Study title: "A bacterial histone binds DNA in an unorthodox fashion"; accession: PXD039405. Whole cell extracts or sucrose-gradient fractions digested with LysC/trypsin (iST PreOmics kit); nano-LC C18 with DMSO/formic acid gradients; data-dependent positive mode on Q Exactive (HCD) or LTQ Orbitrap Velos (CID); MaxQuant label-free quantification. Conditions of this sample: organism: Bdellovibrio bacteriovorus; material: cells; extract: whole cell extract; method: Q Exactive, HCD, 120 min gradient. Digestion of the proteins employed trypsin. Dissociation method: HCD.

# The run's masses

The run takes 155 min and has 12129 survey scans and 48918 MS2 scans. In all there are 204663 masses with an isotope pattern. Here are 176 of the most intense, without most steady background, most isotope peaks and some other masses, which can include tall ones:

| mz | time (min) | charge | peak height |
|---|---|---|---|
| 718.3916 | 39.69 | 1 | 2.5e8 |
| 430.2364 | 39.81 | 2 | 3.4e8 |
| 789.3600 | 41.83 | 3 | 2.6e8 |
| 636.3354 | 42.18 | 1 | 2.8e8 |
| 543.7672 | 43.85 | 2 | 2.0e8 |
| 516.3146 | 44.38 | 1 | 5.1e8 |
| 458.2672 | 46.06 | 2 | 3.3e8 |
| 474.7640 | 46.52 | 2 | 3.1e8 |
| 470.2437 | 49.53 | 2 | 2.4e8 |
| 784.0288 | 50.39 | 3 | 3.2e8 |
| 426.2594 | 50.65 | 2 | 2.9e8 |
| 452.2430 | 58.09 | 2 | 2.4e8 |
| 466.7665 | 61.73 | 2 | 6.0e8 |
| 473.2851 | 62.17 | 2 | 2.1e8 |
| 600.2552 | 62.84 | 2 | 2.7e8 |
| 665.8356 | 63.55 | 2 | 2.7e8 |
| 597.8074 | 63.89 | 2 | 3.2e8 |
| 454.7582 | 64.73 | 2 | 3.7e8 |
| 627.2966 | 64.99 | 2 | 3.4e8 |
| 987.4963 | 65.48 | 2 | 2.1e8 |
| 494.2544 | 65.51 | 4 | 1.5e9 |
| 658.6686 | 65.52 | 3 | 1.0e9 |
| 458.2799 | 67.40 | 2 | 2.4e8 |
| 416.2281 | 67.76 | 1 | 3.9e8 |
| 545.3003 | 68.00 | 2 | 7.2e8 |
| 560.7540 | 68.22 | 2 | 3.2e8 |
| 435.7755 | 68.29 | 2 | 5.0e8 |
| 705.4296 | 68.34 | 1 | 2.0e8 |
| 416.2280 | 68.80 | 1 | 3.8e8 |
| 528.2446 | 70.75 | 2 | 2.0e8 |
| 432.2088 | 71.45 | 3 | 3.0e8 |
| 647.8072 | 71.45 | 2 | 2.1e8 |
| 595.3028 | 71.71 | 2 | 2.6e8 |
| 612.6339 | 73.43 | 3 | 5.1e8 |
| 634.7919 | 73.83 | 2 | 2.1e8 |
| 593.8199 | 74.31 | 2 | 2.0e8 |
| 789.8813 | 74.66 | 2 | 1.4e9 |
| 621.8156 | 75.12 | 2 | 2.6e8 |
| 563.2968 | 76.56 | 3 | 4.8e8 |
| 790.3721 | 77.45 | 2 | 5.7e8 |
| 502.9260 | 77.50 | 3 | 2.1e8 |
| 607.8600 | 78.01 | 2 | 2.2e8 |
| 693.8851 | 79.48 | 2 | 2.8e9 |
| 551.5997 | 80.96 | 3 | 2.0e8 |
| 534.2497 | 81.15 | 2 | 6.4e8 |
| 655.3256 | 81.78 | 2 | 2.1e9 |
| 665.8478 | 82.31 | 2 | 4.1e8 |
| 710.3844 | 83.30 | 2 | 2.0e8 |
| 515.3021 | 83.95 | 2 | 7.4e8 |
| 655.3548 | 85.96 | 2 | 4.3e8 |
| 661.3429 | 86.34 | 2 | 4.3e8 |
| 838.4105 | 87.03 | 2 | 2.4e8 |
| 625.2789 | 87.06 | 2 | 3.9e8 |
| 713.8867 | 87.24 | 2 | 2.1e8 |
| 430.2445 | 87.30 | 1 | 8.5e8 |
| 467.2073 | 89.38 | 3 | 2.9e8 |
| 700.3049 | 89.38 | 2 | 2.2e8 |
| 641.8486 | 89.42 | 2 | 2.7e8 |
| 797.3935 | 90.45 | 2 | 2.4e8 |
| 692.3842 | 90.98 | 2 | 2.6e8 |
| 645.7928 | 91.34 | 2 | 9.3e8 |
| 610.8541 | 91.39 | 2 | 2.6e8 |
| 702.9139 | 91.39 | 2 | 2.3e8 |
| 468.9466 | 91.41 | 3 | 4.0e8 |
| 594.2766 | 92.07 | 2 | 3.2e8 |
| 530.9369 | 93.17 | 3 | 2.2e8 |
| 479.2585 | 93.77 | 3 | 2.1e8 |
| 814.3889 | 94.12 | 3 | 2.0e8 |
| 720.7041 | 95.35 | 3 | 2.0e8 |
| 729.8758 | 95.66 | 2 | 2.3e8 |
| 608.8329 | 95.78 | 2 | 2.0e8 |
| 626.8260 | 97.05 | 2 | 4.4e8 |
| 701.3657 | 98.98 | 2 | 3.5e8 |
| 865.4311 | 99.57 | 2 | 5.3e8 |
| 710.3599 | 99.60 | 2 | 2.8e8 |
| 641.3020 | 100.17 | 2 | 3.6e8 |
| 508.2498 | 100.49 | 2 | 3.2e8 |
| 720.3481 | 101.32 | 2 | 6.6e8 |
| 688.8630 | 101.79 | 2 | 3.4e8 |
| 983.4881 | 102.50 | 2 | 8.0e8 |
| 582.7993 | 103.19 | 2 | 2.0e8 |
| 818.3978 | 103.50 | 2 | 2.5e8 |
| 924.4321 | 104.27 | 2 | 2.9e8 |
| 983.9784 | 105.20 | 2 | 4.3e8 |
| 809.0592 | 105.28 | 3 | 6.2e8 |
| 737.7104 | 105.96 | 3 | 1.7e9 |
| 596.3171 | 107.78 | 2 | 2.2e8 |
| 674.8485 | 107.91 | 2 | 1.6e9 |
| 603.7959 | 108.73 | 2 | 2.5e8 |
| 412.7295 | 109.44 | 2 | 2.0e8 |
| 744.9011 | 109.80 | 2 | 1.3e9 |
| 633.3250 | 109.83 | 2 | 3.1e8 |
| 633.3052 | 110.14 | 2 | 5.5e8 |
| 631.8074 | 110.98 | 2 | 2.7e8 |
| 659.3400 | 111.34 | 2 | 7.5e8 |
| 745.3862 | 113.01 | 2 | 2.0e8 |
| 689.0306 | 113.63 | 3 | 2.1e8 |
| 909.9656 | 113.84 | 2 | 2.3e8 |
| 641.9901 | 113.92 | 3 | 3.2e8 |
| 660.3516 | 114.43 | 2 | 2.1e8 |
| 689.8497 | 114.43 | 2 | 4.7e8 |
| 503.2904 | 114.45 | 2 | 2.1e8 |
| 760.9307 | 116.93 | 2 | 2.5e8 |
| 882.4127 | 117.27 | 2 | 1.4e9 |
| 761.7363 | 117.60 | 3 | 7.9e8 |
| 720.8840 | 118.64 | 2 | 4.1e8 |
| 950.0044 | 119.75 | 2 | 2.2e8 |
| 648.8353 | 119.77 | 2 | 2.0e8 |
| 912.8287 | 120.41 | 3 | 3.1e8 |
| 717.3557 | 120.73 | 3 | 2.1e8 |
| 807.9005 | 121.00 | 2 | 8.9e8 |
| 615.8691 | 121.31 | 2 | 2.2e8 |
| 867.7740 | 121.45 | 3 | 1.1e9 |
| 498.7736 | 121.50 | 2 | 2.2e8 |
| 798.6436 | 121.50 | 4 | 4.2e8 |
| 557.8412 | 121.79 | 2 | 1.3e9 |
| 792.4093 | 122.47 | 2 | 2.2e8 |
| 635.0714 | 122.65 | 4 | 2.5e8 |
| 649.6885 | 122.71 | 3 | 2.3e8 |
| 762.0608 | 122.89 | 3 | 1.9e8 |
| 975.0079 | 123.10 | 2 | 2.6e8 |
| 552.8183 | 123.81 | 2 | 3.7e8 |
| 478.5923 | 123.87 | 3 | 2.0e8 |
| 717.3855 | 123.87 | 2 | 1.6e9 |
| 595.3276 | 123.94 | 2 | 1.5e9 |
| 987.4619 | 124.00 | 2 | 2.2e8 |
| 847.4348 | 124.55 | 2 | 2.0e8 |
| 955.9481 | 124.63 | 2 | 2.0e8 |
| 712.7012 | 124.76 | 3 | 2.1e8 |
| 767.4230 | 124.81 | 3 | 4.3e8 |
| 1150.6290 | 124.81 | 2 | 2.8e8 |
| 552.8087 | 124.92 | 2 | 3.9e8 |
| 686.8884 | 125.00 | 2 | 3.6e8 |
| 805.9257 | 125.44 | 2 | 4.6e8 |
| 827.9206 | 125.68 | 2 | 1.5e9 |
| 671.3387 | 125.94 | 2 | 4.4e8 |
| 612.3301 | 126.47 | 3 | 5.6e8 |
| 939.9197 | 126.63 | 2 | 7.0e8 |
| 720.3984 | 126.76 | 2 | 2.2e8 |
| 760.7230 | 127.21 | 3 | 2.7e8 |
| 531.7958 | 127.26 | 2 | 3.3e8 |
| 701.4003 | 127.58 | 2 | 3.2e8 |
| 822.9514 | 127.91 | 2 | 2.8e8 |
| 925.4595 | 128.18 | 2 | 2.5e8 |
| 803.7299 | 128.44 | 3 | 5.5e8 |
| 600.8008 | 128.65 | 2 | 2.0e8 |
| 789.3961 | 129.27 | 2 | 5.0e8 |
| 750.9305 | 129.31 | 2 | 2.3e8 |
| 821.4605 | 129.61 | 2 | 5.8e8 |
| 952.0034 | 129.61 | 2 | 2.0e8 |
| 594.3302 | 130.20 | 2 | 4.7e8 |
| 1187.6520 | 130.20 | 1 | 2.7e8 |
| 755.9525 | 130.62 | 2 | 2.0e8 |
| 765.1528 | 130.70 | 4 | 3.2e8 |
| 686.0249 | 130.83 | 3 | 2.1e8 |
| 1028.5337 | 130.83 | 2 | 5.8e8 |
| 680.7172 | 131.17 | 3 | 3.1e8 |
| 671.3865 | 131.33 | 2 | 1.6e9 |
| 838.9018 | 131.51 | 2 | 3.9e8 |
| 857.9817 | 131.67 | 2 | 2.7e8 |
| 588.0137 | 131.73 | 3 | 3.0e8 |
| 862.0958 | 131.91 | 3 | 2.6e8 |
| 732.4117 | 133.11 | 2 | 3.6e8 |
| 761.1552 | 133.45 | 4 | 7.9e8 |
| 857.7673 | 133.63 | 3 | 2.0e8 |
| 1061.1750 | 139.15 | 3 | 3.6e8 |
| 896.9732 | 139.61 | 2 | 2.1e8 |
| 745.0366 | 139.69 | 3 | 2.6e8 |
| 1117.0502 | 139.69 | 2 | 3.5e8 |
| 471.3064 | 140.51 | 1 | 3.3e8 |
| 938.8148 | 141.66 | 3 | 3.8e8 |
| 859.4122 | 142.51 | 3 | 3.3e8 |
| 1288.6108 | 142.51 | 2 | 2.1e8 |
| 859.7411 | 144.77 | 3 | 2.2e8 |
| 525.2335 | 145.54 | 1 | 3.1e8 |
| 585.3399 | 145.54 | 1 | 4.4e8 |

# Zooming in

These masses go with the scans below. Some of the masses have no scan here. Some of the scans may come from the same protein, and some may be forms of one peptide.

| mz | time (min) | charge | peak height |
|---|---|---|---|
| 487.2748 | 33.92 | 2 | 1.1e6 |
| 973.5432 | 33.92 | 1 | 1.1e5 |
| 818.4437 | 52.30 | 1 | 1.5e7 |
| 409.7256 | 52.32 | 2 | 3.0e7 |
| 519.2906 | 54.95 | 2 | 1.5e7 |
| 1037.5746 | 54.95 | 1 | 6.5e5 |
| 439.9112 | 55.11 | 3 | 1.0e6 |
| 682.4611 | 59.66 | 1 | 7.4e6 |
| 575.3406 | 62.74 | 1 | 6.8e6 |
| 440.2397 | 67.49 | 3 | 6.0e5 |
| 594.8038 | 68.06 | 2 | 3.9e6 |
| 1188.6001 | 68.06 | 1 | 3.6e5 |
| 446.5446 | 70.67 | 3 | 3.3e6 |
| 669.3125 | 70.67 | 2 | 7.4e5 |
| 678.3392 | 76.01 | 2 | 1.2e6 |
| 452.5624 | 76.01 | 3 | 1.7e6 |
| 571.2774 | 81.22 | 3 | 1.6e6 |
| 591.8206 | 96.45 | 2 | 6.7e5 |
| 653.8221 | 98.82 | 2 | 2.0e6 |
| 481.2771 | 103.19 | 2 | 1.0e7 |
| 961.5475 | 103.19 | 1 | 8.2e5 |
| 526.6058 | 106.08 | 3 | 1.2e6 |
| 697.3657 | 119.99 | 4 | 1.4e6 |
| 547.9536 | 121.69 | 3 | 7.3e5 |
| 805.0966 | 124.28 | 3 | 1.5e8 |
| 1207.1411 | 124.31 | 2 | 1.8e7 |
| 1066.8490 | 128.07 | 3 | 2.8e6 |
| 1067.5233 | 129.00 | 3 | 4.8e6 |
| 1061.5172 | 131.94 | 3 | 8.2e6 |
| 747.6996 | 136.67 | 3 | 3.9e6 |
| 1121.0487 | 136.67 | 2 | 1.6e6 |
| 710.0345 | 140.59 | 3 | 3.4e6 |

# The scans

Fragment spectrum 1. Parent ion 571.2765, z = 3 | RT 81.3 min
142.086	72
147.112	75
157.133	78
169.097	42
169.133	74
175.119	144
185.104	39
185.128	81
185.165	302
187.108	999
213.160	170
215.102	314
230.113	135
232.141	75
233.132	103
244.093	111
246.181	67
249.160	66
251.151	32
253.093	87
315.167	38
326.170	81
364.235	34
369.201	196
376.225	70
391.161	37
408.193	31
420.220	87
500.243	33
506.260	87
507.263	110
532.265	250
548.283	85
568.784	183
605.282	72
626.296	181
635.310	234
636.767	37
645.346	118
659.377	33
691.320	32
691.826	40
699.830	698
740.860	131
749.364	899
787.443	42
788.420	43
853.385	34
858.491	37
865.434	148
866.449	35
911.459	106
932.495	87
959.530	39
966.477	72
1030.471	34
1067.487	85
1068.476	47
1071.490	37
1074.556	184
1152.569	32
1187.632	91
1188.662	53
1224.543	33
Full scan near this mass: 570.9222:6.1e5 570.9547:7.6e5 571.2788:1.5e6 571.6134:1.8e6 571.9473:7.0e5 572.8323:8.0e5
Rank 1: DVVFDRN[Deamidated]GYLYHGR
Confidence: 90%
From: Large ribosomal subunit protein uL18 (rplR, Q6MJ28)
Annotated peaks: 175.119 = y1, 185.104 = y3++, 187.108 = a2, 215.102 = b2, 232.141 = y2, 369.201 = y3, 532.265 = y4, 568.784 = y9++, 626.296 = y10++, 645.346 = y5, 691.320 = y11-NH3++, 691.826 = y11-NH3++ iso1, 699.830 = y11++, 740.860 = b12++, 749.364 = y12++, 865.434 = y7, 1067.487 = b9

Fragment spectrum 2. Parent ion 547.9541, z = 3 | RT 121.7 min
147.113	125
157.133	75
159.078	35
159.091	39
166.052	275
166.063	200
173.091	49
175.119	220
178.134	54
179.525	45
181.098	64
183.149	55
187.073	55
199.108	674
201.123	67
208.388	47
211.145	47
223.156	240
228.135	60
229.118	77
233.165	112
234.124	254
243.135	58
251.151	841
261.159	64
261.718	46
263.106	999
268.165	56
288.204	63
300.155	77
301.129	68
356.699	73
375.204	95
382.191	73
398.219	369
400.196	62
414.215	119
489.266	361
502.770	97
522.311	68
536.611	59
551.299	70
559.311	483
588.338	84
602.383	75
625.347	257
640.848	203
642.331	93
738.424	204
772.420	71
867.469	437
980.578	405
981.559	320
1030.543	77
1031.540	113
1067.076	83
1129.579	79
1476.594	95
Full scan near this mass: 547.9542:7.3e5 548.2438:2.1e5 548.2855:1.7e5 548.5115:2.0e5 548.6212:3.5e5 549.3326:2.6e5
Rank 1: IHFLNIEIHYVPM[Oxidation]
Confidence: 99%
From: HPt domain-containing protein (Bd0301, Q6MR00)
Annotated peaks: 166.052 = y1, 199.108 = y2-CH4SO, 223.156 = a2, 228.135 = internal-LN, 233.165 = internal-FL-CO, 243.135 = internal-IE, 251.151 = b2, 261.159 = internal-FL, 263.106 = y2, 301.129 = internal-HY, 375.204 = internal-FLN, 398.219 = b3, 400.196 = internal-HYV, 414.215 = internal-IHY, 559.311 = b9++, 625.347 = b5, 640.848 = b10++, 738.424 = b6, 867.469 = b7

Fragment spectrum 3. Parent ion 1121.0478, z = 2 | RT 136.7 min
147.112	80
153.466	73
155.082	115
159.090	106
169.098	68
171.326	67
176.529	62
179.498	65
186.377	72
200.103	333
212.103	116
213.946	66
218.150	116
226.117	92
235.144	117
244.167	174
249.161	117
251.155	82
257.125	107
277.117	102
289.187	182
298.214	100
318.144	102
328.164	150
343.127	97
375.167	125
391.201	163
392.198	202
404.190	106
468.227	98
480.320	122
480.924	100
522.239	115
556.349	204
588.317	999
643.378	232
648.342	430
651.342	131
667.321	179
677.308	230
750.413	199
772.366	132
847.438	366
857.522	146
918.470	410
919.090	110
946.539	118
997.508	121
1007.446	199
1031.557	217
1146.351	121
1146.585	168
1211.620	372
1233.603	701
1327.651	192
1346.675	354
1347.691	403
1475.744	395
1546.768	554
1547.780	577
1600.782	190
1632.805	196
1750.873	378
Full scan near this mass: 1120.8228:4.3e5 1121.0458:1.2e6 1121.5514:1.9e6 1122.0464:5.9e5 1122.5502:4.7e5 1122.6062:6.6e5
Rank 1: GAAAGYGFAELSDLAAQMEVAAK
Confidence: 99%
From: HPt domain-containing protein (Bd0301, Q6MR00)
Annotated peaks: 147.112 = y1, 200.103 = b3, 218.150 = y2, 289.187 = y3, 328.164 = b5, 648.342 = y6, 677.308 = b8-H2O, 847.438 = y8, 918.470 = y9, 1031.557 = y10, 1146.585 = y11, 1233.603 = y12, 1346.675 = y13, 1475.744 = y14, 1546.768 = y15, 1547.780 = y15 iso1, 1750.873 = y17

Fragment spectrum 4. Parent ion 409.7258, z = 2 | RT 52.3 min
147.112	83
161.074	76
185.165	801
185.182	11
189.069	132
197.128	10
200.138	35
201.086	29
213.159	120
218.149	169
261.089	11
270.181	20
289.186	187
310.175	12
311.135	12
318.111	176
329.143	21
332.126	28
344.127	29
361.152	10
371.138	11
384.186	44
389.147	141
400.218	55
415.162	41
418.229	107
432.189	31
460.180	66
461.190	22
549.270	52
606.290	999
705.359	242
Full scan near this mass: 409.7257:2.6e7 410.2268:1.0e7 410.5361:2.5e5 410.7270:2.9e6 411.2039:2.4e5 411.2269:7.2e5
Rank 1: LVGMEAAK
Confidence: 99%
From: Large ribosomal subunit protein uL18 (rplR, Q6MJ28)
Annotated peaks: 147.112 = y1, 161.074 = internal-GM-CO, 185.165 = a2, 189.069 = internal-GM, 200.138 = y2-H2O, 201.086 = internal-EA, 213.159 = b2, 218.149 = y2, 261.089 = internal-ME, 270.181 = b3, 289.186 = y3, 318.111 = internal-GME, 332.126 = internal-MEA, 389.147 = internal-GMEA, 400.218 = y4-H2O, 418.229 = y4, 549.270 = y5, 606.290 = y6, 705.359 = y7

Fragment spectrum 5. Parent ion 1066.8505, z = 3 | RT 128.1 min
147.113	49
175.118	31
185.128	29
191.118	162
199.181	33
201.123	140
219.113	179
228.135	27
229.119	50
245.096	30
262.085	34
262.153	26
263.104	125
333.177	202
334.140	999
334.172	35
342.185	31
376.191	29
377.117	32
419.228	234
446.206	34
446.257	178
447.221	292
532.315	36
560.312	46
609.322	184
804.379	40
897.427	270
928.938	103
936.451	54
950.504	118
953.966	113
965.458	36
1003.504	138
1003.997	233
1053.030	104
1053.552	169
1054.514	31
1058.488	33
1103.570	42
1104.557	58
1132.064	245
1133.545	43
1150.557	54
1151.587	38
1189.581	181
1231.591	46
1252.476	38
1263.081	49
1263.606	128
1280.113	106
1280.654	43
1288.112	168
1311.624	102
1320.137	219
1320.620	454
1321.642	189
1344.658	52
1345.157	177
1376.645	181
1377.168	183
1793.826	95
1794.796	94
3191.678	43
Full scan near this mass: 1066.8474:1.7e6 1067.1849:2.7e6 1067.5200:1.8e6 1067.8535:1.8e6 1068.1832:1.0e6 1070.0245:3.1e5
Rank 1: AFDIINM[Oxidation]DGTVVIGEGERDEAPMLYIGEK
Confidence: 99%
From: Fructose-1,6-bisphosphatase (glpX, Q6MLT6)
Annotated peaks: 147.113 = y1, 191.118 = a2, 201.123 = internal-TV, 219.113 = b2, 228.135 = internal-IN, 229.119 = internal-DI, 262.085 = internal-NM[Oxidation], 263.104 = internal-FD, 333.177 = y3, 334.140 = b3, 342.185 = internal-PML, 419.228 = a4, 446.257 = y4, 447.221 = b4, 532.315 = a5, 560.312 = b5, 609.322 = y5, 804.379 = y14++, 897.427 = y16++, 950.504 = y8, 953.966 = y17++, 1003.504 = y18++, 1003.997 = y18++ iso1, 1053.030 = y19++, 1103.570 = y20++, 1132.064 = y21++, 1133.545 = y10-NH3, 1189.581 = y22++, 1263.081 = y23++, 1311.624 = y24-NH3++, 1320.137 = y24++, 1344.658 = y25-CH4SO++, 1376.645 = y25++, 1377.168 = b25++, 1793.826 = y16

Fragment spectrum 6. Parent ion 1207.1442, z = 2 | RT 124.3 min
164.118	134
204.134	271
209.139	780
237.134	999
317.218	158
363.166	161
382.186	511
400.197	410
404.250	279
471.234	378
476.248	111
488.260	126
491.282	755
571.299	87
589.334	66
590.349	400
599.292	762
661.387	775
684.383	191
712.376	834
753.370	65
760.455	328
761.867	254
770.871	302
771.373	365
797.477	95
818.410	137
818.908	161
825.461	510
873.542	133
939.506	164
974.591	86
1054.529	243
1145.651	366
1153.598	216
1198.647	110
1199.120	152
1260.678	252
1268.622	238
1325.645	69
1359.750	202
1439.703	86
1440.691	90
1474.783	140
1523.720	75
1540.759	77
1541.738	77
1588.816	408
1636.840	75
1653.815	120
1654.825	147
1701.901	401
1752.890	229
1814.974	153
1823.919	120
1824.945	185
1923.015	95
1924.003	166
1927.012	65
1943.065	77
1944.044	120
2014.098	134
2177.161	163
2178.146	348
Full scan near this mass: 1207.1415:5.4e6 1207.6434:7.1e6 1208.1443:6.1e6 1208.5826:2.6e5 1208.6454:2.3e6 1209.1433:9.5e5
Rank 1: HVYAQIINDVDGNTLVAVSSLGK
Confidence: 99%
From: Large ribosomal subunit protein uL18 (rplR, Q6MJ28)
Annotated peaks: 204.134 = y2, 209.139 = a2, 237.134 = b2, 317.218 = y3, 363.166 = internal-YAQ, 382.186 = b3-H2O, 400.197 = b3, 404.250 = y4, 471.234 = b4, 476.248 = internal-YAQI, 491.282 = y5, 571.299 = a5, 590.349 = y6, 599.292 = b5, 661.387 = y7, 684.383 = a6, 712.376 = b6, 760.455 = y8, 761.867 = b14-H2O++, 770.871 = b14++, 771.373 = b14++ iso1, 818.410 = b15-H2O++, 818.908 = b15-NH3++, 825.461 = b7, 873.542 = y9, 939.506 = b8, 974.591 = y10, 1054.529 = b9, 1145.651 = y12, 1153.598 = b10, 1260.678 = y13, 1268.622 = b11, 1325.645 = b12, 1359.750 = y14, 1474.783 = y15, 1523.720 = b14-NH3, 1588.816 = y16, 1653.815 = b15, 1654.825 = b15 iso1, 1701.901 = y17, 1752.890 = b16, 1814.974 = y18, 1823.919 = b17

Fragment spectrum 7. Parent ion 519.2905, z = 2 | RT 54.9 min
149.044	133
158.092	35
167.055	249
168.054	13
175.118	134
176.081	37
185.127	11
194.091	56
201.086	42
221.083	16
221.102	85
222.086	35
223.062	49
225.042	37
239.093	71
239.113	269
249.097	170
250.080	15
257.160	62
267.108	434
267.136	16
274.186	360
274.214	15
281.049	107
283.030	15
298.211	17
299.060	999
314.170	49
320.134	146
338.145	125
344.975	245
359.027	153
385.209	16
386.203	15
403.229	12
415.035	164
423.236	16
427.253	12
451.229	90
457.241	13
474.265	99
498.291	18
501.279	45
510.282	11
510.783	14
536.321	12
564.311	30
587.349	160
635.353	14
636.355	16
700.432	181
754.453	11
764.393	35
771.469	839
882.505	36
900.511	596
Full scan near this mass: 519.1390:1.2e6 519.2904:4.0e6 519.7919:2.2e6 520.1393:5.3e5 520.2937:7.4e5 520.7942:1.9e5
Rank 1: HEALIAEVR
Confidence: 99%
From: Fructose-1,6-bisphosphatase (glpX, Q6MLT6)
Annotated peaks: 158.092 = y1-NH3, 175.118 = y1, 185.127 = internal-AL, 201.086 = internal-EA, 239.113 = a2, 249.097 = b2-H2O, 257.160 = y2-NH3, 267.108 = b2, 274.186 = y2, 298.211 = internal-ALI, 314.170 = internal-EAL, 320.134 = b3-H2O, 338.145 = b3, 386.203 = y3-NH3, 403.229 = y3, 423.236 = a4, 427.253 = internal-EALI, 451.229 = b4, 457.241 = y4-NH3, 474.265 = y4, 510.282 = prec-H2O++, 510.783 = prec-H2O++ iso1, 536.321 = a5, 564.311 = b5, 587.349 = y5, 635.353 = b6, 700.432 = y6, 764.393 = b7, 771.469 = y7, 882.505 = y8-H2O, 900.511 = y8

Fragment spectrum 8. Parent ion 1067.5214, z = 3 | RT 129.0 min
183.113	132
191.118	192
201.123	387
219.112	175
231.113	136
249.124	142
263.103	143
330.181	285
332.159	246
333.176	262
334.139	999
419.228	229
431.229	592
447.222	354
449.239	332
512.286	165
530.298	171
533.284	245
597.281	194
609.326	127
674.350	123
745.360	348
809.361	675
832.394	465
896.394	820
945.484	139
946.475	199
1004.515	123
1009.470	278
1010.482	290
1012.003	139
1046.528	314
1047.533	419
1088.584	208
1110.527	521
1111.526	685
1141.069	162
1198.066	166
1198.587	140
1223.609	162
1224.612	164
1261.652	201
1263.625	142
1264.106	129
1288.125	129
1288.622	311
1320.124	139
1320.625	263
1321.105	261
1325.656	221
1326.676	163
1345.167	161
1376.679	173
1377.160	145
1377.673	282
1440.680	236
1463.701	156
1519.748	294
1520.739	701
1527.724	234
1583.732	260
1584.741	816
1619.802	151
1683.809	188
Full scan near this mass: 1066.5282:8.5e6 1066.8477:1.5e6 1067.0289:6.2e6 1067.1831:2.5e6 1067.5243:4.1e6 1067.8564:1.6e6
Rank 1: AFDIINM[Oxidation]DGTVVIGEGERDEAPMLYIGEK isolated at M+2
Confidence: 45%
Alternatives: AFDIINMDGTVVIGEGERDEAPM[Oxidation]LYIGEK isolated at M+2 - 40%; other - 15%
From: Fructose-1,6-bisphosphatase (glpX, Q6MLT6)
Annotated peaks under the best match: 191.118 = a2, 219.112 = b2, 333.176 = y3, 334.139 = b3, 419.228 = a4, 447.222 = b4, 609.326 = y5, 674.350 = b6, 1004.515 = y9-NH3, 1288.125 = y24-CH4SO++, 1288.622 = y24-CH4SO++ iso1, 1320.124 = y24++, 1320.625 = y24++ iso1, 1376.679 = y25++, 1377.160 = b25++, 1377.673 = b25++ iso1

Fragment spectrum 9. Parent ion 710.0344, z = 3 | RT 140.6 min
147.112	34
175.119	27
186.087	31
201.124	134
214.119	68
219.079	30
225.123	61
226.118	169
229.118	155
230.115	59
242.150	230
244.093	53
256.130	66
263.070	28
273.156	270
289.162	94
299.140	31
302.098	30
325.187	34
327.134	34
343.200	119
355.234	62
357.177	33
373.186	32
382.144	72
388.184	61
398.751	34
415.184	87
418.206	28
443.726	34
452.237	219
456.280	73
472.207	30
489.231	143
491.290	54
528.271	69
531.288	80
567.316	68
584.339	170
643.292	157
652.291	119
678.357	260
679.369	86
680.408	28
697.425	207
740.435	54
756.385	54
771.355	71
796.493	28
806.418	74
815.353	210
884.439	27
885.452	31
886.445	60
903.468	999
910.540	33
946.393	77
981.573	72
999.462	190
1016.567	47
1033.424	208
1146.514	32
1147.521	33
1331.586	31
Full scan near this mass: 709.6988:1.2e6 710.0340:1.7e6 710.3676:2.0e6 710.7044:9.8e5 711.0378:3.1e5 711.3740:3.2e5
Rank 1: VEIDADLQDLIPQFIENR
Confidence: 99%
From: HPt domain-containing protein (Bd0301, Q6MR00)
Annotated peaks: 175.119 = y1, 201.124 = a2, 226.118 = internal-PQ, 229.118 = b2, 242.150 = internal-LQ, 244.093 = internal-QD, 289.162 = y2, 302.098 = internal-DAD, 357.177 = internal-DLQ, 373.186 = internal-PQF, 415.184 = internal-IDAD, 418.206 = y3, 443.726 = y7-NH3++, 452.237 = y7++, 472.207 = internal-DLQD, 528.271 = b5, 531.288 = y4, 643.292 = b6, 678.357 = y5, 756.385 = b7, 806.418 = y6, 884.439 = b8, 885.452 = y7-H2O, 886.445 = y7-NH3, 903.468 = y7, 999.462 = b9, 1016.567 = y8

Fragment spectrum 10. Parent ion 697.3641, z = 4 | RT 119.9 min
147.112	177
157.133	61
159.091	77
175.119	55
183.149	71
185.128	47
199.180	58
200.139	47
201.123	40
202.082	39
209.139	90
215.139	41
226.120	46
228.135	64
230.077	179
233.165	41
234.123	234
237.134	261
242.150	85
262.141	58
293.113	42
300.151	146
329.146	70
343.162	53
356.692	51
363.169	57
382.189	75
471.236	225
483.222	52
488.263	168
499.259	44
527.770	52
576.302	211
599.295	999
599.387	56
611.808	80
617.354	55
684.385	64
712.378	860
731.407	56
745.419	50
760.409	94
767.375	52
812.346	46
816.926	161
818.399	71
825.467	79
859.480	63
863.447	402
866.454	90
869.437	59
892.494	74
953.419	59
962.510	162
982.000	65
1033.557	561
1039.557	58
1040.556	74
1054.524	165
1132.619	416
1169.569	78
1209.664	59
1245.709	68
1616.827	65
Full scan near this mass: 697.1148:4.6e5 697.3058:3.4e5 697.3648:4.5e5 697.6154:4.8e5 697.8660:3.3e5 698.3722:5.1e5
Rank 1: HVYAQIINDVDGNTLVAVSSLGKEDK isolated at M+1
Confidence: 99%
From: Large ribosomal subunit protein uL18 (rplR, Q6MJ28)
Annotated peaks: 147.112 = y1, 200.139 = internal-IN-CO, 201.123 = internal-SL, 202.082 = internal-ND-CO, 209.139 = a2, 215.139 = internal-TL, 228.135 = internal-IN, 230.077 = internal-ND, 237.134 = b2, 242.150 = internal-QI, 262.141 = y2, 300.151 = b5++, 329.146 = internal-NDV, 343.162 = internal-IND, 356.692 = b6++, 363.169 = internal-YAQ, 382.189 = b3-H2O, 471.236 = b4, 527.770 = b9++, 576.302 = y5, 599.295 = b5, 684.385 = a6, 712.378 = b6, 816.926 = y16++, 818.399 = b15-H2O++, 825.467 = b7, 863.447 = y8, 866.454 = y17++, 962.510 = y9, 1033.557 = y10, 1054.524 = b9, 1132.619 = y11, 1245.709 = y12

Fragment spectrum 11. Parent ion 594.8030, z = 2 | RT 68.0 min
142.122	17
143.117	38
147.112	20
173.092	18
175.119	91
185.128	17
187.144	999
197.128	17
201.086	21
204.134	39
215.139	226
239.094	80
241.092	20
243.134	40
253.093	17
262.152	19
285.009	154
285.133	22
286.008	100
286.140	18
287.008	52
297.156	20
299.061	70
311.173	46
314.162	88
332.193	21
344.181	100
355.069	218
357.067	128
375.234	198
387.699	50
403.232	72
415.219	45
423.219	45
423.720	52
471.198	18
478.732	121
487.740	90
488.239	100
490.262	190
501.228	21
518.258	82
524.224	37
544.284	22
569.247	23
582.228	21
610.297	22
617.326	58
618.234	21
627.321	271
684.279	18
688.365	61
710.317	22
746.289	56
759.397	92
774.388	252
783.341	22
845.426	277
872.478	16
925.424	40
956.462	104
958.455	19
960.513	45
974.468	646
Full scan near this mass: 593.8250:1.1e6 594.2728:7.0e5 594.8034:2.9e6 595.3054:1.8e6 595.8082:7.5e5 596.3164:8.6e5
Rank 1: TIEAFHDLSR
Confidence: 99%
From: Fructose-1,6-bisphosphatase (glpX, Q6MLT6)
Annotated peaks: 173.092 = internal-EA-CO, 175.119 = y1, 187.144 = a2, 197.128 = b2-H2O, 201.086 = internal-EA, 215.139 = b2, 243.134 = internal-IE, 253.093 = internal-HD, 262.152 = y2, 285.133 = internal-FH, 314.162 = y5++, 344.181 = b3, 375.234 = y3, 387.699 = y6++, 415.219 = b4, 423.219 = y7++, 471.198 = internal-AFHD, 478.732 = y8-H2O++, 487.740 = y8++, 488.239 = y8++ iso1, 490.262 = y4, 544.284 = y9++, 610.297 = y5-NH3, 627.321 = y5, 774.388 = y6, 845.426 = y7, 956.462 = y8-H2O, 974.468 = y8

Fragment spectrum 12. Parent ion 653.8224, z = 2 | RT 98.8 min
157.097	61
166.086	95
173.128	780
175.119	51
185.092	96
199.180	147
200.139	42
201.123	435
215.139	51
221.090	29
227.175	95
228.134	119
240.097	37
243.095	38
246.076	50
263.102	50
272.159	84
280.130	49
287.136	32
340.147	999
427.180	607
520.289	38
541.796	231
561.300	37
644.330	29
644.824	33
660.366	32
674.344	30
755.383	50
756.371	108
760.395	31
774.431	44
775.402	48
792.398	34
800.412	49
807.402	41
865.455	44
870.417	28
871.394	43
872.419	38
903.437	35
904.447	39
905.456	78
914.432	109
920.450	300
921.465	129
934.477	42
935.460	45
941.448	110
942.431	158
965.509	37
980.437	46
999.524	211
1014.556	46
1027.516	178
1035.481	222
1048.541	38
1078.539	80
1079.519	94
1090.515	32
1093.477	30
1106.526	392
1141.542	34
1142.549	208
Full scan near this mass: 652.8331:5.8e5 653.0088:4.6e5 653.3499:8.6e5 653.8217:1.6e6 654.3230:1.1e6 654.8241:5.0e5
Rank 1: SLADGAREGGLNF
Confidence: 99%
From: Large ribosomal subunit protein uL18 (rplR, Q6MJ28)
Annotated peaks: 166.086 = y1, 173.128 = a2, 201.123 = b2, 228.134 = internal-GGL, 263.102 = y2-NH3, 272.159 = b3, 280.130 = y2, 644.824 = prec-H2O++, 792.398 = y7, 903.437 = y9-NH3, 904.447 = y9-NH3 iso1, 914.432 = b10, 920.450 = y9, 999.524 = a11, 1027.516 = b11, 1035.481 = y10, 1106.526 = y11, 1141.542 = b12

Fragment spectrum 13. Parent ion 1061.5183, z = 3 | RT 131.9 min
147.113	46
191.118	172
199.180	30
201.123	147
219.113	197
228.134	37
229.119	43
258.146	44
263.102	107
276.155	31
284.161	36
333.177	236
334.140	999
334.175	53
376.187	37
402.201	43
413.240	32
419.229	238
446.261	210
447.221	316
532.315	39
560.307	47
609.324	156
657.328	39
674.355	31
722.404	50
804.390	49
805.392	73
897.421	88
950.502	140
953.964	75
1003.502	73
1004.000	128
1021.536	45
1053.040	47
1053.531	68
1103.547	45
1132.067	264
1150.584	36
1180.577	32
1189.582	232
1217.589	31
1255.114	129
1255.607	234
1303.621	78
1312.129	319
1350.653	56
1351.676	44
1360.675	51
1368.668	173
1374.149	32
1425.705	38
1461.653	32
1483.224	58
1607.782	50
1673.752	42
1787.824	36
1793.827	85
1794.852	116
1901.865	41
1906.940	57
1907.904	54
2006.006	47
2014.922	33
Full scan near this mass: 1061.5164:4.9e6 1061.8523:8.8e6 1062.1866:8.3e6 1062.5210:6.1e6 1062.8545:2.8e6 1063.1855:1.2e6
Relative to scan 5, the neutral mass is about 16.00 Da lighter. Shared peaks include scan 5's y16, y16++, y17++, y18++, y19++, y20++, y21++ and y22++. Shifted by that mass, divided by the ion's charge: that scan's y24++ to 1312.129, y25++ to 1368.668.
Rank 1: AFDIINMDGTVVIGEGERDEAPMLYIGEK
Confidence: 99%
From: Fructose-1,6-bisphosphatase (glpX, Q6MLT6)
Annotated peaks: 147.113 = y1, 191.118 = a2, 201.123 = internal-TV, 219.113 = b2, 228.134 = internal-IN, 229.119 = internal-DI, 258.146 = y2-H2O, 263.102 = internal-FD, 276.155 = y2, 333.177 = y3, 334.140 = b3, 334.175 = internal-YIG, 376.187 = internal-FDI, 419.229 = a4, 446.261 = y4, 447.221 = b4, 532.315 = a5, 560.307 = b5, 609.324 = y5, 657.328 = b6-NH3, 674.355 = b6, 722.404 = y6, 804.390 = y14++, 805.392 = b7, 897.421 = y16++, 950.502 = y8, 953.964 = y17++, 1003.502 = y18++, 1004.000 = y18++ iso1, 1021.536 = y9, 1053.040 = y19++, 1103.547 = y20++, 1132.067 = y21++, 1150.584 = y10, 1180.577 = y22-H2O++, 1189.582 = y22++, 1255.114 = y23++, 1255.607 = y23++ iso1, 1303.621 = y24-NH3++, 1312.129 = y24++, 1368.668 = y25++, 1425.705 = b26++, 1607.782 = y14, 1793.827 = y16, 1906.940 = y17, 2006.006 = y18

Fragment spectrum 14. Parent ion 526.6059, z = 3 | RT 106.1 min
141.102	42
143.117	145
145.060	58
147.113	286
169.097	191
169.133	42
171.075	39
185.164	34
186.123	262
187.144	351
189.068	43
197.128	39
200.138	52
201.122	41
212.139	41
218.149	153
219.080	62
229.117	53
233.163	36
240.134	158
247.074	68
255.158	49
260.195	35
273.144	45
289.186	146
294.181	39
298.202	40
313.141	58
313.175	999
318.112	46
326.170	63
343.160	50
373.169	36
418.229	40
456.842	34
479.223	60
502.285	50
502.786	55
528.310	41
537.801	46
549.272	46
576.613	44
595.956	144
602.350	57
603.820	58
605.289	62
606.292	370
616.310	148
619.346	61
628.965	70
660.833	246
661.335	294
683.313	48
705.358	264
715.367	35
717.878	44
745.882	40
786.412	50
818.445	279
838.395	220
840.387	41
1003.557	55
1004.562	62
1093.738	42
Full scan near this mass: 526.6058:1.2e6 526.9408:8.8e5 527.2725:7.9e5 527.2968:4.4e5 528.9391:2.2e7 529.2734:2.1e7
Against scan 4, this peptide measures about 759.36 Da heavier. The peaks in common include that scan's y1, y2, y3, y4, y5, y6 and y7.
Rank 1: SGIDMAK[Carbamidomethyl]LVGMEAAK
Confidence: 90%
From: Large ribosomal subunit protein uL18 (rplR, Q6MJ28)
Annotated peaks: 145.060 = b2, 147.113 = y1, 200.138 = y2-H2O, 201.122 = y2-NH3, 218.149 = y2, 240.134 = b3-H2O, 289.186 = y3, 318.112 = internal-DMA, 373.169 = b4, 418.229 = y4, 502.285 = y9++, 502.786 = y9++ iso1, 537.801 = y10++, 549.272 = y5, 606.292 = y6, 660.833 = y12++, 661.335 = y12++ iso1, 705.358 = y7, 745.882 = y14++, 818.445 = y8, 1003.557 = y9, 1004.562 = y9 iso1

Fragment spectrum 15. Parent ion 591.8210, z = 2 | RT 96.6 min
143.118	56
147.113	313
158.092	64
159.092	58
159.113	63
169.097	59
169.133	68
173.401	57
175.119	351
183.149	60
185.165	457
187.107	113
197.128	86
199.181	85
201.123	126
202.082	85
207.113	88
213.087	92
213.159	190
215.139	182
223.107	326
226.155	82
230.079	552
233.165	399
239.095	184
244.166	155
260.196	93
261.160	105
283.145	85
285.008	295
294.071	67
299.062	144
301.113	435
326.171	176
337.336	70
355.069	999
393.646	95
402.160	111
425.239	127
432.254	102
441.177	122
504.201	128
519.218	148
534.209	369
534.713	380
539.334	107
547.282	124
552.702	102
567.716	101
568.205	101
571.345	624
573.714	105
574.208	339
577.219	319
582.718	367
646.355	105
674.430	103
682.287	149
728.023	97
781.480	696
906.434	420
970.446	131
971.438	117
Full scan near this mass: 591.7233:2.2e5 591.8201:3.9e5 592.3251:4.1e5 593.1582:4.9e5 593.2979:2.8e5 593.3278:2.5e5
Rank 1: NDATPLPDLVK
Confidence: 95%
From: HPt domain-containing protein (Bd0301, Q6MR00)
Annotated peaks: 147.113 = y1, 202.082 = a2, 230.079 = b2, 301.113 = b3, 326.171 = internal-LPD, 402.160 = b4, 425.239 = internal-PDLV, 571.345 = y5, 781.480 = y7

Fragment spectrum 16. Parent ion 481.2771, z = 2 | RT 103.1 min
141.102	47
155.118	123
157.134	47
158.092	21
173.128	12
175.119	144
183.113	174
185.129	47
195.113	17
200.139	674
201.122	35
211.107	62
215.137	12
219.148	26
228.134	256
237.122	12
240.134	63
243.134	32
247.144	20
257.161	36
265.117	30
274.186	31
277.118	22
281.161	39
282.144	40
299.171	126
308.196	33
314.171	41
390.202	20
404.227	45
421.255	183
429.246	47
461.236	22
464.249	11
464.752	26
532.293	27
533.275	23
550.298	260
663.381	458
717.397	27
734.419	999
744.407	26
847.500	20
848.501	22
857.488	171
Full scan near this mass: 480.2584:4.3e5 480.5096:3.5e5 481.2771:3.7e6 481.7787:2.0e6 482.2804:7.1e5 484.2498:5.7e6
Rank 1: NLALEFVR
Confidence: 99%
From: Fructose-1,6-bisphosphatase (glpX, Q6MLT6)
Annotated peaks: 157.134 = internal-LA-CO, 158.092 = y1-NH3, 175.119 = y1, 185.129 = internal-LA, 200.139 = a2, 211.107 = b2-NH3, 215.137 = internal-LE-CO, 219.148 = internal-FV-CO, 228.134 = b2, 243.134 = internal-LE, 247.144 = internal-FV, 257.161 = y2-NH3, 274.186 = y2, 277.118 = internal-EF, 281.161 = b3-H2O, 282.144 = b3-NH3, 299.171 = b3, 314.171 = internal-ALE, 390.202 = internal-LEF, 404.227 = y3-NH3, 421.255 = y3, 461.236 = internal-ALEF, 533.275 = y4-NH3, 550.298 = y4, 663.381 = y5, 717.397 = y6-NH3, 734.419 = y6, 847.500 = y7, 848.501 = y7 iso1

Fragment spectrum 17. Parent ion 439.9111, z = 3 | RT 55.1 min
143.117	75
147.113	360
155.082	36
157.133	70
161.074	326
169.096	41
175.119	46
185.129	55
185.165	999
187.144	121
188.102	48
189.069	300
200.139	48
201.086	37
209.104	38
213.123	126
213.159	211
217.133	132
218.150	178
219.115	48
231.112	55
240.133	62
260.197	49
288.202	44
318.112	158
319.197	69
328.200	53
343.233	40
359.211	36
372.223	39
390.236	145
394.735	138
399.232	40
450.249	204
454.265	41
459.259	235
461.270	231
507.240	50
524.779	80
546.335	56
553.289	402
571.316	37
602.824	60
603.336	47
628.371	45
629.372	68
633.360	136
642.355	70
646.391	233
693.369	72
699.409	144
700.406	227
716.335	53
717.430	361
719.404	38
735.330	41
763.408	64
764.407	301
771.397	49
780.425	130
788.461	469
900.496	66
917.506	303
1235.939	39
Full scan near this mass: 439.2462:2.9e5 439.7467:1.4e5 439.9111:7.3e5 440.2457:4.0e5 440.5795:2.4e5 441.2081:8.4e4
Against scan 4, the neutral mass is about 499.27 Da heavier. The peaks in common include that scan's b2, y1 and y2. Shifted by that mass: scan 4's y3 to 788.461 (y8 here), y4 to 917.506 (y9 here).
Rank 1: LVGMEAAK[Carbamidomethyl]AATAK
Confidence: 90%
From: Large ribosomal subunit protein uL18 (rplR, Q6MJ28)
Annotated peaks: 147.113 = y1, 161.074 = internal-GM-CO, 185.165 = a2, 189.069 = internal-GM, 200.139 = y2-H2O, 201.086 = internal-EA, 213.159 = b2, 218.150 = y2, 318.112 = internal-GME, 319.197 = y3, 328.200 = internal-AAK[Carbamidomethyl], 359.211 = y7++, 372.223 = y4-H2O, 390.236 = y4, 394.735 = y8++, 450.249 = y9-H2O++, 459.259 = y9++, 461.270 = y5, 524.779 = y10++, 553.289 = y11++, 602.824 = y12++, 628.371 = y6-H2O, 629.372 = y6-NH3, 646.391 = y6, 699.409 = y7-H2O, 700.406 = y7-NH3, 717.430 = y7, 788.461 = y8, 900.496 = y9-NH3, 917.506 = y9

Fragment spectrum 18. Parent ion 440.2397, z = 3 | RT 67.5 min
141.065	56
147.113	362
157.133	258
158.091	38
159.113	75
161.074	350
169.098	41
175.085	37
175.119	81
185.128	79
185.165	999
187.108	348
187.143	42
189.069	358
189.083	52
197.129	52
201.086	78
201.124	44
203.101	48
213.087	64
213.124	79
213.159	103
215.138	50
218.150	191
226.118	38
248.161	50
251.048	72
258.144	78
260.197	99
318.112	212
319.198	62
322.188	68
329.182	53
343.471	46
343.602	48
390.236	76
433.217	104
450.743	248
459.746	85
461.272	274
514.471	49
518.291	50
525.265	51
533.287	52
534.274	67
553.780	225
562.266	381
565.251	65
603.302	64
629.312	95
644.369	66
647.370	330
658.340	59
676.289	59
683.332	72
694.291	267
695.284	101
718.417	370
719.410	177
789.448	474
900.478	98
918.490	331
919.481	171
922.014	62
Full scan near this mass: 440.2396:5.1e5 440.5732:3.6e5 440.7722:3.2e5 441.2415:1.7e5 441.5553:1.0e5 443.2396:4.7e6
Compared with scan 17, the neutral mass is about 0.99 Da heavier. The peaks in common include scan 17's b2, y1, y2, y3, y4 and y5. Shifted by that mass, divided by the ion's charge: scan 17's y6 to 647.370, y7 to 718.417, y8 to 789.448, y9 to 918.490, y9++ to 459.746.
Rank 1: LVGMEAAK[Carboxymethyl]AATAK
Confidence: 75%
Alternatives: other - 25%
From: Large ribosomal subunit protein uL18 (rplR, Q6MJ28), if the peptide is right
Annotated peaks: 147.113 = y1, 161.074 = internal-GM-CO, 185.165 = a2, 187.108 = y4-NH3++, 189.069 = internal-GM, 201.086 = internal-EA, 201.124 = y2-NH3, 213.159 = b2, 218.150 = y2, 258.144 = internal-AK[Carboxymethyl], 318.112 = internal-GME, 319.198 = y3, 329.182 = internal-AAK[Carboxymethyl], 390.236 = y4, 450.743 = y9-H2O++, 459.746 = y9++, 461.272 = y5, 525.265 = y10++, 553.780 = y11++, 647.370 = y6, 718.417 = y7, 789.448 = y8, 900.478 = y9-H2O, 918.490 = y9

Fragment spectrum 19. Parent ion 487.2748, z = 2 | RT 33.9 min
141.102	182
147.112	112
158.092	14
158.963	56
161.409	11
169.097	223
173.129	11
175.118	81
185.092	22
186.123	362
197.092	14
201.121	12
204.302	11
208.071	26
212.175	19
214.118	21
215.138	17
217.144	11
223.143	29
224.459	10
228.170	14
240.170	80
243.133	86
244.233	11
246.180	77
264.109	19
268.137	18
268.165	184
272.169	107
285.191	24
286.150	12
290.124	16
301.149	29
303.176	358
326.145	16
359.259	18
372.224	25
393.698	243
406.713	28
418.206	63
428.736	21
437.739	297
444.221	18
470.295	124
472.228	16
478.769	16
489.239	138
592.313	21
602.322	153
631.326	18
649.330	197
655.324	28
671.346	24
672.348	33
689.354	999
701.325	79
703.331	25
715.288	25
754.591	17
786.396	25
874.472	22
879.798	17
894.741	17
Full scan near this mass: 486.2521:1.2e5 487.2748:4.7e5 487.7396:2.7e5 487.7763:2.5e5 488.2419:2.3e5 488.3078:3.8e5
Rank 1: VK[Carbamidomethyl]SLADGAR
Confidence: 90%
From: Large ribosomal subunit protein uL18 (rplR, Q6MJ28)
Annotated peaks: 158.092 = y1-NH3, 173.129 = internal-SL-CO, 175.118 = y1, 201.121 = internal-SL, 268.165 = b2-NH3, 285.191 = b2, 286.150 = y3-NH3, 303.176 = y3, 372.224 = b3, 418.206 = y4, 428.736 = y8-H2O++, 437.739 = y8++, 489.239 = y5, 602.322 = y6, 671.346 = y7-H2O, 689.354 = y7, 874.472 = y8

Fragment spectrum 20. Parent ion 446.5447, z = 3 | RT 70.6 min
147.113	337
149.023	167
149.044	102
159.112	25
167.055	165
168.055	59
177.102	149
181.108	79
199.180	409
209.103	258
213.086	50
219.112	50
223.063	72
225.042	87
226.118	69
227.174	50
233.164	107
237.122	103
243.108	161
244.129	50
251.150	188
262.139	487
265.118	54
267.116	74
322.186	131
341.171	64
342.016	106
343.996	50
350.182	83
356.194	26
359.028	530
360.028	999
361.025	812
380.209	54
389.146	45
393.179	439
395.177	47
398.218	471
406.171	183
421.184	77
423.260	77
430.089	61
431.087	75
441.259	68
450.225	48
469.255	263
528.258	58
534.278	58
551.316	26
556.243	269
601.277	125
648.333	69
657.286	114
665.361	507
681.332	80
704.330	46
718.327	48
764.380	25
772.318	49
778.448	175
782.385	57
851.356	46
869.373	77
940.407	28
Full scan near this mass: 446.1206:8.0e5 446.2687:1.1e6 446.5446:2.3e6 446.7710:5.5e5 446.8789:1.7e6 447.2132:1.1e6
Rank 1: FLHAPDTYMDK
Confidence: 99%
From: Fructose-1,6-bisphosphatase (glpX, Q6MLT6)
Annotated peaks: 147.113 = y1, 233.164 = a2, 244.129 = y2-H2O, 262.139 = y2, 322.186 = internal-LHA, 341.171 = b6++, 380.209 = b3-H2O, 393.179 = y3, 398.218 = b3, 421.184 = internal-HAPD, 441.259 = a4, 469.255 = b4, 556.243 = y4, 657.286 = y5, 681.332 = b6, 772.318 = y6, 782.385 = b7, 851.356 = y7-H2O, 869.373 = y7, 940.407 = y8

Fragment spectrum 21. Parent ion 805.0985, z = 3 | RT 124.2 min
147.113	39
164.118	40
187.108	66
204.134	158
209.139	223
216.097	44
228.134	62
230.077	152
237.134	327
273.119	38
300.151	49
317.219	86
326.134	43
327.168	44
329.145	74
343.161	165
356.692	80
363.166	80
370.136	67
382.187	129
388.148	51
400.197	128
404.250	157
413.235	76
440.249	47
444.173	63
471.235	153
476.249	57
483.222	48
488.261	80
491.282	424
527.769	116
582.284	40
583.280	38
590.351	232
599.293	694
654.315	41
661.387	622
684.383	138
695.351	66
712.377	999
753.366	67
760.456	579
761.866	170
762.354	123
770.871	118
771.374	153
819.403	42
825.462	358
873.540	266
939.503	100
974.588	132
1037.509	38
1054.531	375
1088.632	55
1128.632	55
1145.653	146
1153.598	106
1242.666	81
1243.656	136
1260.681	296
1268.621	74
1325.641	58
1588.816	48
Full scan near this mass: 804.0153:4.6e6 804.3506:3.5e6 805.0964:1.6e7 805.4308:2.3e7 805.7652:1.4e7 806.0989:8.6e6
Same neutral mass as scan 6, in a different charge state and at about the same time. Recurring here: that scan's y6, y7, y8, y9, y10, y12, y13 and y16.
Rank 1: HVYAQIINDVDGNTLVAVSSLGK
Confidence: 99%
From: Large ribosomal subunit protein uL18 (rplR, Q6MJ28)
Annotated peaks: 147.113 = y1, 187.108 = y2-NH3, 204.134 = y2, 209.139 = a2, 216.097 = internal-NT, 228.134 = internal-IN, 230.077 = internal-ND, 237.134 = b2, 273.119 = internal-GNT, 300.151 = b5++, 317.219 = y3, 329.145 = internal-NDV, 343.161 = internal-IND, 356.692 = b6++, 363.166 = internal-YAQ, 382.187 = b3-H2O, 388.148 = internal-DGNT, 400.197 = b3, 404.250 = y4, 413.235 = b7++, 444.173 = internal-NDVD, 471.235 = b4, 476.249 = internal-YAQI, 491.282 = y5, 527.769 = b9++, 590.351 = y6, 599.293 = b5, 661.387 = y7, 684.383 = a6, 695.351 = b6-NH3, 712.377 = b6, 760.456 = y8, 761.866 = b14-H2O++, 762.354 = b14-NH3++, 770.871 = b14++, 771.374 = b14++ iso1, 825.462 = b7, 873.540 = y9, 939.503 = b8, 974.588 = y10, 1037.509 = b9-NH3, 1054.531 = b9, 1088.632 = y11, 1128.632 = y12-NH3, 1145.653 = y12, 1153.598 = b10, 1242.666 = y13-H2O, 1243.656 = y13-NH3, 1260.681 = y13, 1268.621 = b11, 1325.641 = b12, 1588.816 = y16

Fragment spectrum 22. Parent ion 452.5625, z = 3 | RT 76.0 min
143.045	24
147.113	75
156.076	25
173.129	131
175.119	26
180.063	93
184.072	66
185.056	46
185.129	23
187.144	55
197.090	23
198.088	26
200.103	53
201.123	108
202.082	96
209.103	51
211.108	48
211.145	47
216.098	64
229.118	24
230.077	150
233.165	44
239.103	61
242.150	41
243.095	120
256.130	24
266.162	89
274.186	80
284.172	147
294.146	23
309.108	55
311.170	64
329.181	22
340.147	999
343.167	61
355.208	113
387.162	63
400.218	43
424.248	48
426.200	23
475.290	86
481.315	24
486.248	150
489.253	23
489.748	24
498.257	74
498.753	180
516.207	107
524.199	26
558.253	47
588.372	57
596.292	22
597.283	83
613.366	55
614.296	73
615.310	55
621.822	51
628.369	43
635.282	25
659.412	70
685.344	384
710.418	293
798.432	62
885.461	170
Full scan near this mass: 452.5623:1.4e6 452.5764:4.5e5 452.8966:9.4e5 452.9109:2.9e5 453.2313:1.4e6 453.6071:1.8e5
Rank 1: NDLQSIAQMAHK
Confidence: 99%
From: HPt domain-containing protein (Bd0301, Q6MR00)
Annotated peaks: 147.113 = y1, 202.082 = a2, 230.077 = b2, 266.162 = y2-H2O, 284.172 = y2, 311.170 = internal-LQS-H2O, 329.181 = internal-LQS, 355.208 = y3, 400.218 = internal-QSIA, 486.248 = y4, 498.257 = y9-H2O++, 498.753 = y9-NH3++, 558.253 = b5, 597.283 = y5-NH3, 685.344 = y6, 798.432 = y7, 885.461 = y8
Apparently also in the isolation window: KVGLTEAAINTLK, charge 3, m/z 453.27; its peaks: 475.290 = y4, 588.372 = y5, 628.369 = b6, 659.412 = y6

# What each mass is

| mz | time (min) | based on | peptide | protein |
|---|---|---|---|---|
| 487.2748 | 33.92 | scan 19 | VK[Carbamidomethyl]SLADGAR | rplR |
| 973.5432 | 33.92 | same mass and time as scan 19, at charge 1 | VK[Carbamidomethyl]SLADGAR | rplR |
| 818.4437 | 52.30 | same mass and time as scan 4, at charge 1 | LVGMEAAK | rplR |
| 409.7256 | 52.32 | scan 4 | LVGMEAAK | rplR |
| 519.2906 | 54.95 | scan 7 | HEALIAEVR | glpX |
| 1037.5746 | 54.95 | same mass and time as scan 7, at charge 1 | HEALIAEVR | glpX |
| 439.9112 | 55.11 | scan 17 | LVGMEAAK[Carbamidomethyl]AATAK | rplR |
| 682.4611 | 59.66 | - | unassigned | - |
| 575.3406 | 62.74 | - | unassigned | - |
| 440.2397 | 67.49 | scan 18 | LVGMEAAK[Carboxymethyl]AATAK (uncertain) | rplR, if the peptide is right |
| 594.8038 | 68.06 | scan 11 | TIEAFHDLSR | glpX |
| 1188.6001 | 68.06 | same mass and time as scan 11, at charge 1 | TIEAFHDLSR | glpX |
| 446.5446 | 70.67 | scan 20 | FLHAPDTYMDK | glpX |
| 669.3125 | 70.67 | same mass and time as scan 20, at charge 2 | FLHAPDTYMDK | glpX |
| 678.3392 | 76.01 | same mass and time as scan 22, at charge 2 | NDLQSIAQMAHK | HPt domain-containing protein (Q6MR00) |
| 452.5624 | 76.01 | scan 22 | NDLQSIAQMAHK | HPt domain-containing protein (Q6MR00) |
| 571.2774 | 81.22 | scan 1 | DVVFDRN[Deamidated]GYLYHGR | rplR |
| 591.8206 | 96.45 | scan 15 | NDATPLPDLVK | HPt domain-containing protein (Q6MR00) |
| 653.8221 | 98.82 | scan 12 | SLADGAREGGLNF | rplR |
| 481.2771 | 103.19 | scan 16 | NLALEFVR | glpX |
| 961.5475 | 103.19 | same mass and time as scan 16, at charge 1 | NLALEFVR | glpX |
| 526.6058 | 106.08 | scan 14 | SGIDMAK[Carbamidomethyl]LVGMEAAK | rplR |
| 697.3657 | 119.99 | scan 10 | HVYAQIINDVDGNTLVAVSSLGKEDK isolated at M+1 | rplR |
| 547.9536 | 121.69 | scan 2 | IHFLNIEIHYVPM[Oxidation] | HPt domain-containing protein (Q6MR00) |
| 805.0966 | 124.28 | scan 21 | HVYAQIINDVDGNTLVAVSSLGK | rplR |
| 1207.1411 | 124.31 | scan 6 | HVYAQIINDVDGNTLVAVSSLGK | rplR |
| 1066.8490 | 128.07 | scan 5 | AFDIINM[Oxidation]DGTVVIGEGERDEAPMLYIGEK | glpX |
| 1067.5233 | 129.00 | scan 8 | AFDIINM[Oxidation]DGTVVIGEGERDEAPMLYIGEK isolated at M+2 (site uncertain) | glpX |
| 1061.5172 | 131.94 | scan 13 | AFDIINMDGTVVIGEGERDEAPMLYIGEK | glpX |
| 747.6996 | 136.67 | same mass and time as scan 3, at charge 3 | GAAAGYGFAELSDLAAQMEVAAK | HPt domain-containing protein (Q6MR00) |
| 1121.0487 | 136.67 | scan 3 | GAAAGYGFAELSDLAAQMEVAAK | HPt domain-containing protein (Q6MR00) |
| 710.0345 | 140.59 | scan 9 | VEIDADLQDLIPQFIENR | HPt domain-containing protein (Q6MR00) |

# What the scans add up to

- Scans 1, 4, 6, 10, 12, 14, 17, 19 and 21: 8 peptides of Large ribosomal subunit protein uL18 (rplR, Q6MJ28). These scans cover residues 44-89 and 93-121 of its 121 residues. Scan 18 may belong here too.
- Scans 2, 3, 9, 15 and 22: 5 peptides of HPt domain-containing protein (Bd0301, Q6MR00). These scans cover residues 8-25, 39-50, 53-75, 77-87 and 91-103 of its 103 residues.
- Scans 5, 7, 8, 11, 13, 16 and 20: 5 peptides of Fructose-1,6-bisphosphatase (glpX, Q6MLT6). These scans cover residues 4-11, 43-71, 114-124, 169-177 and 307-316 of its 320 residues.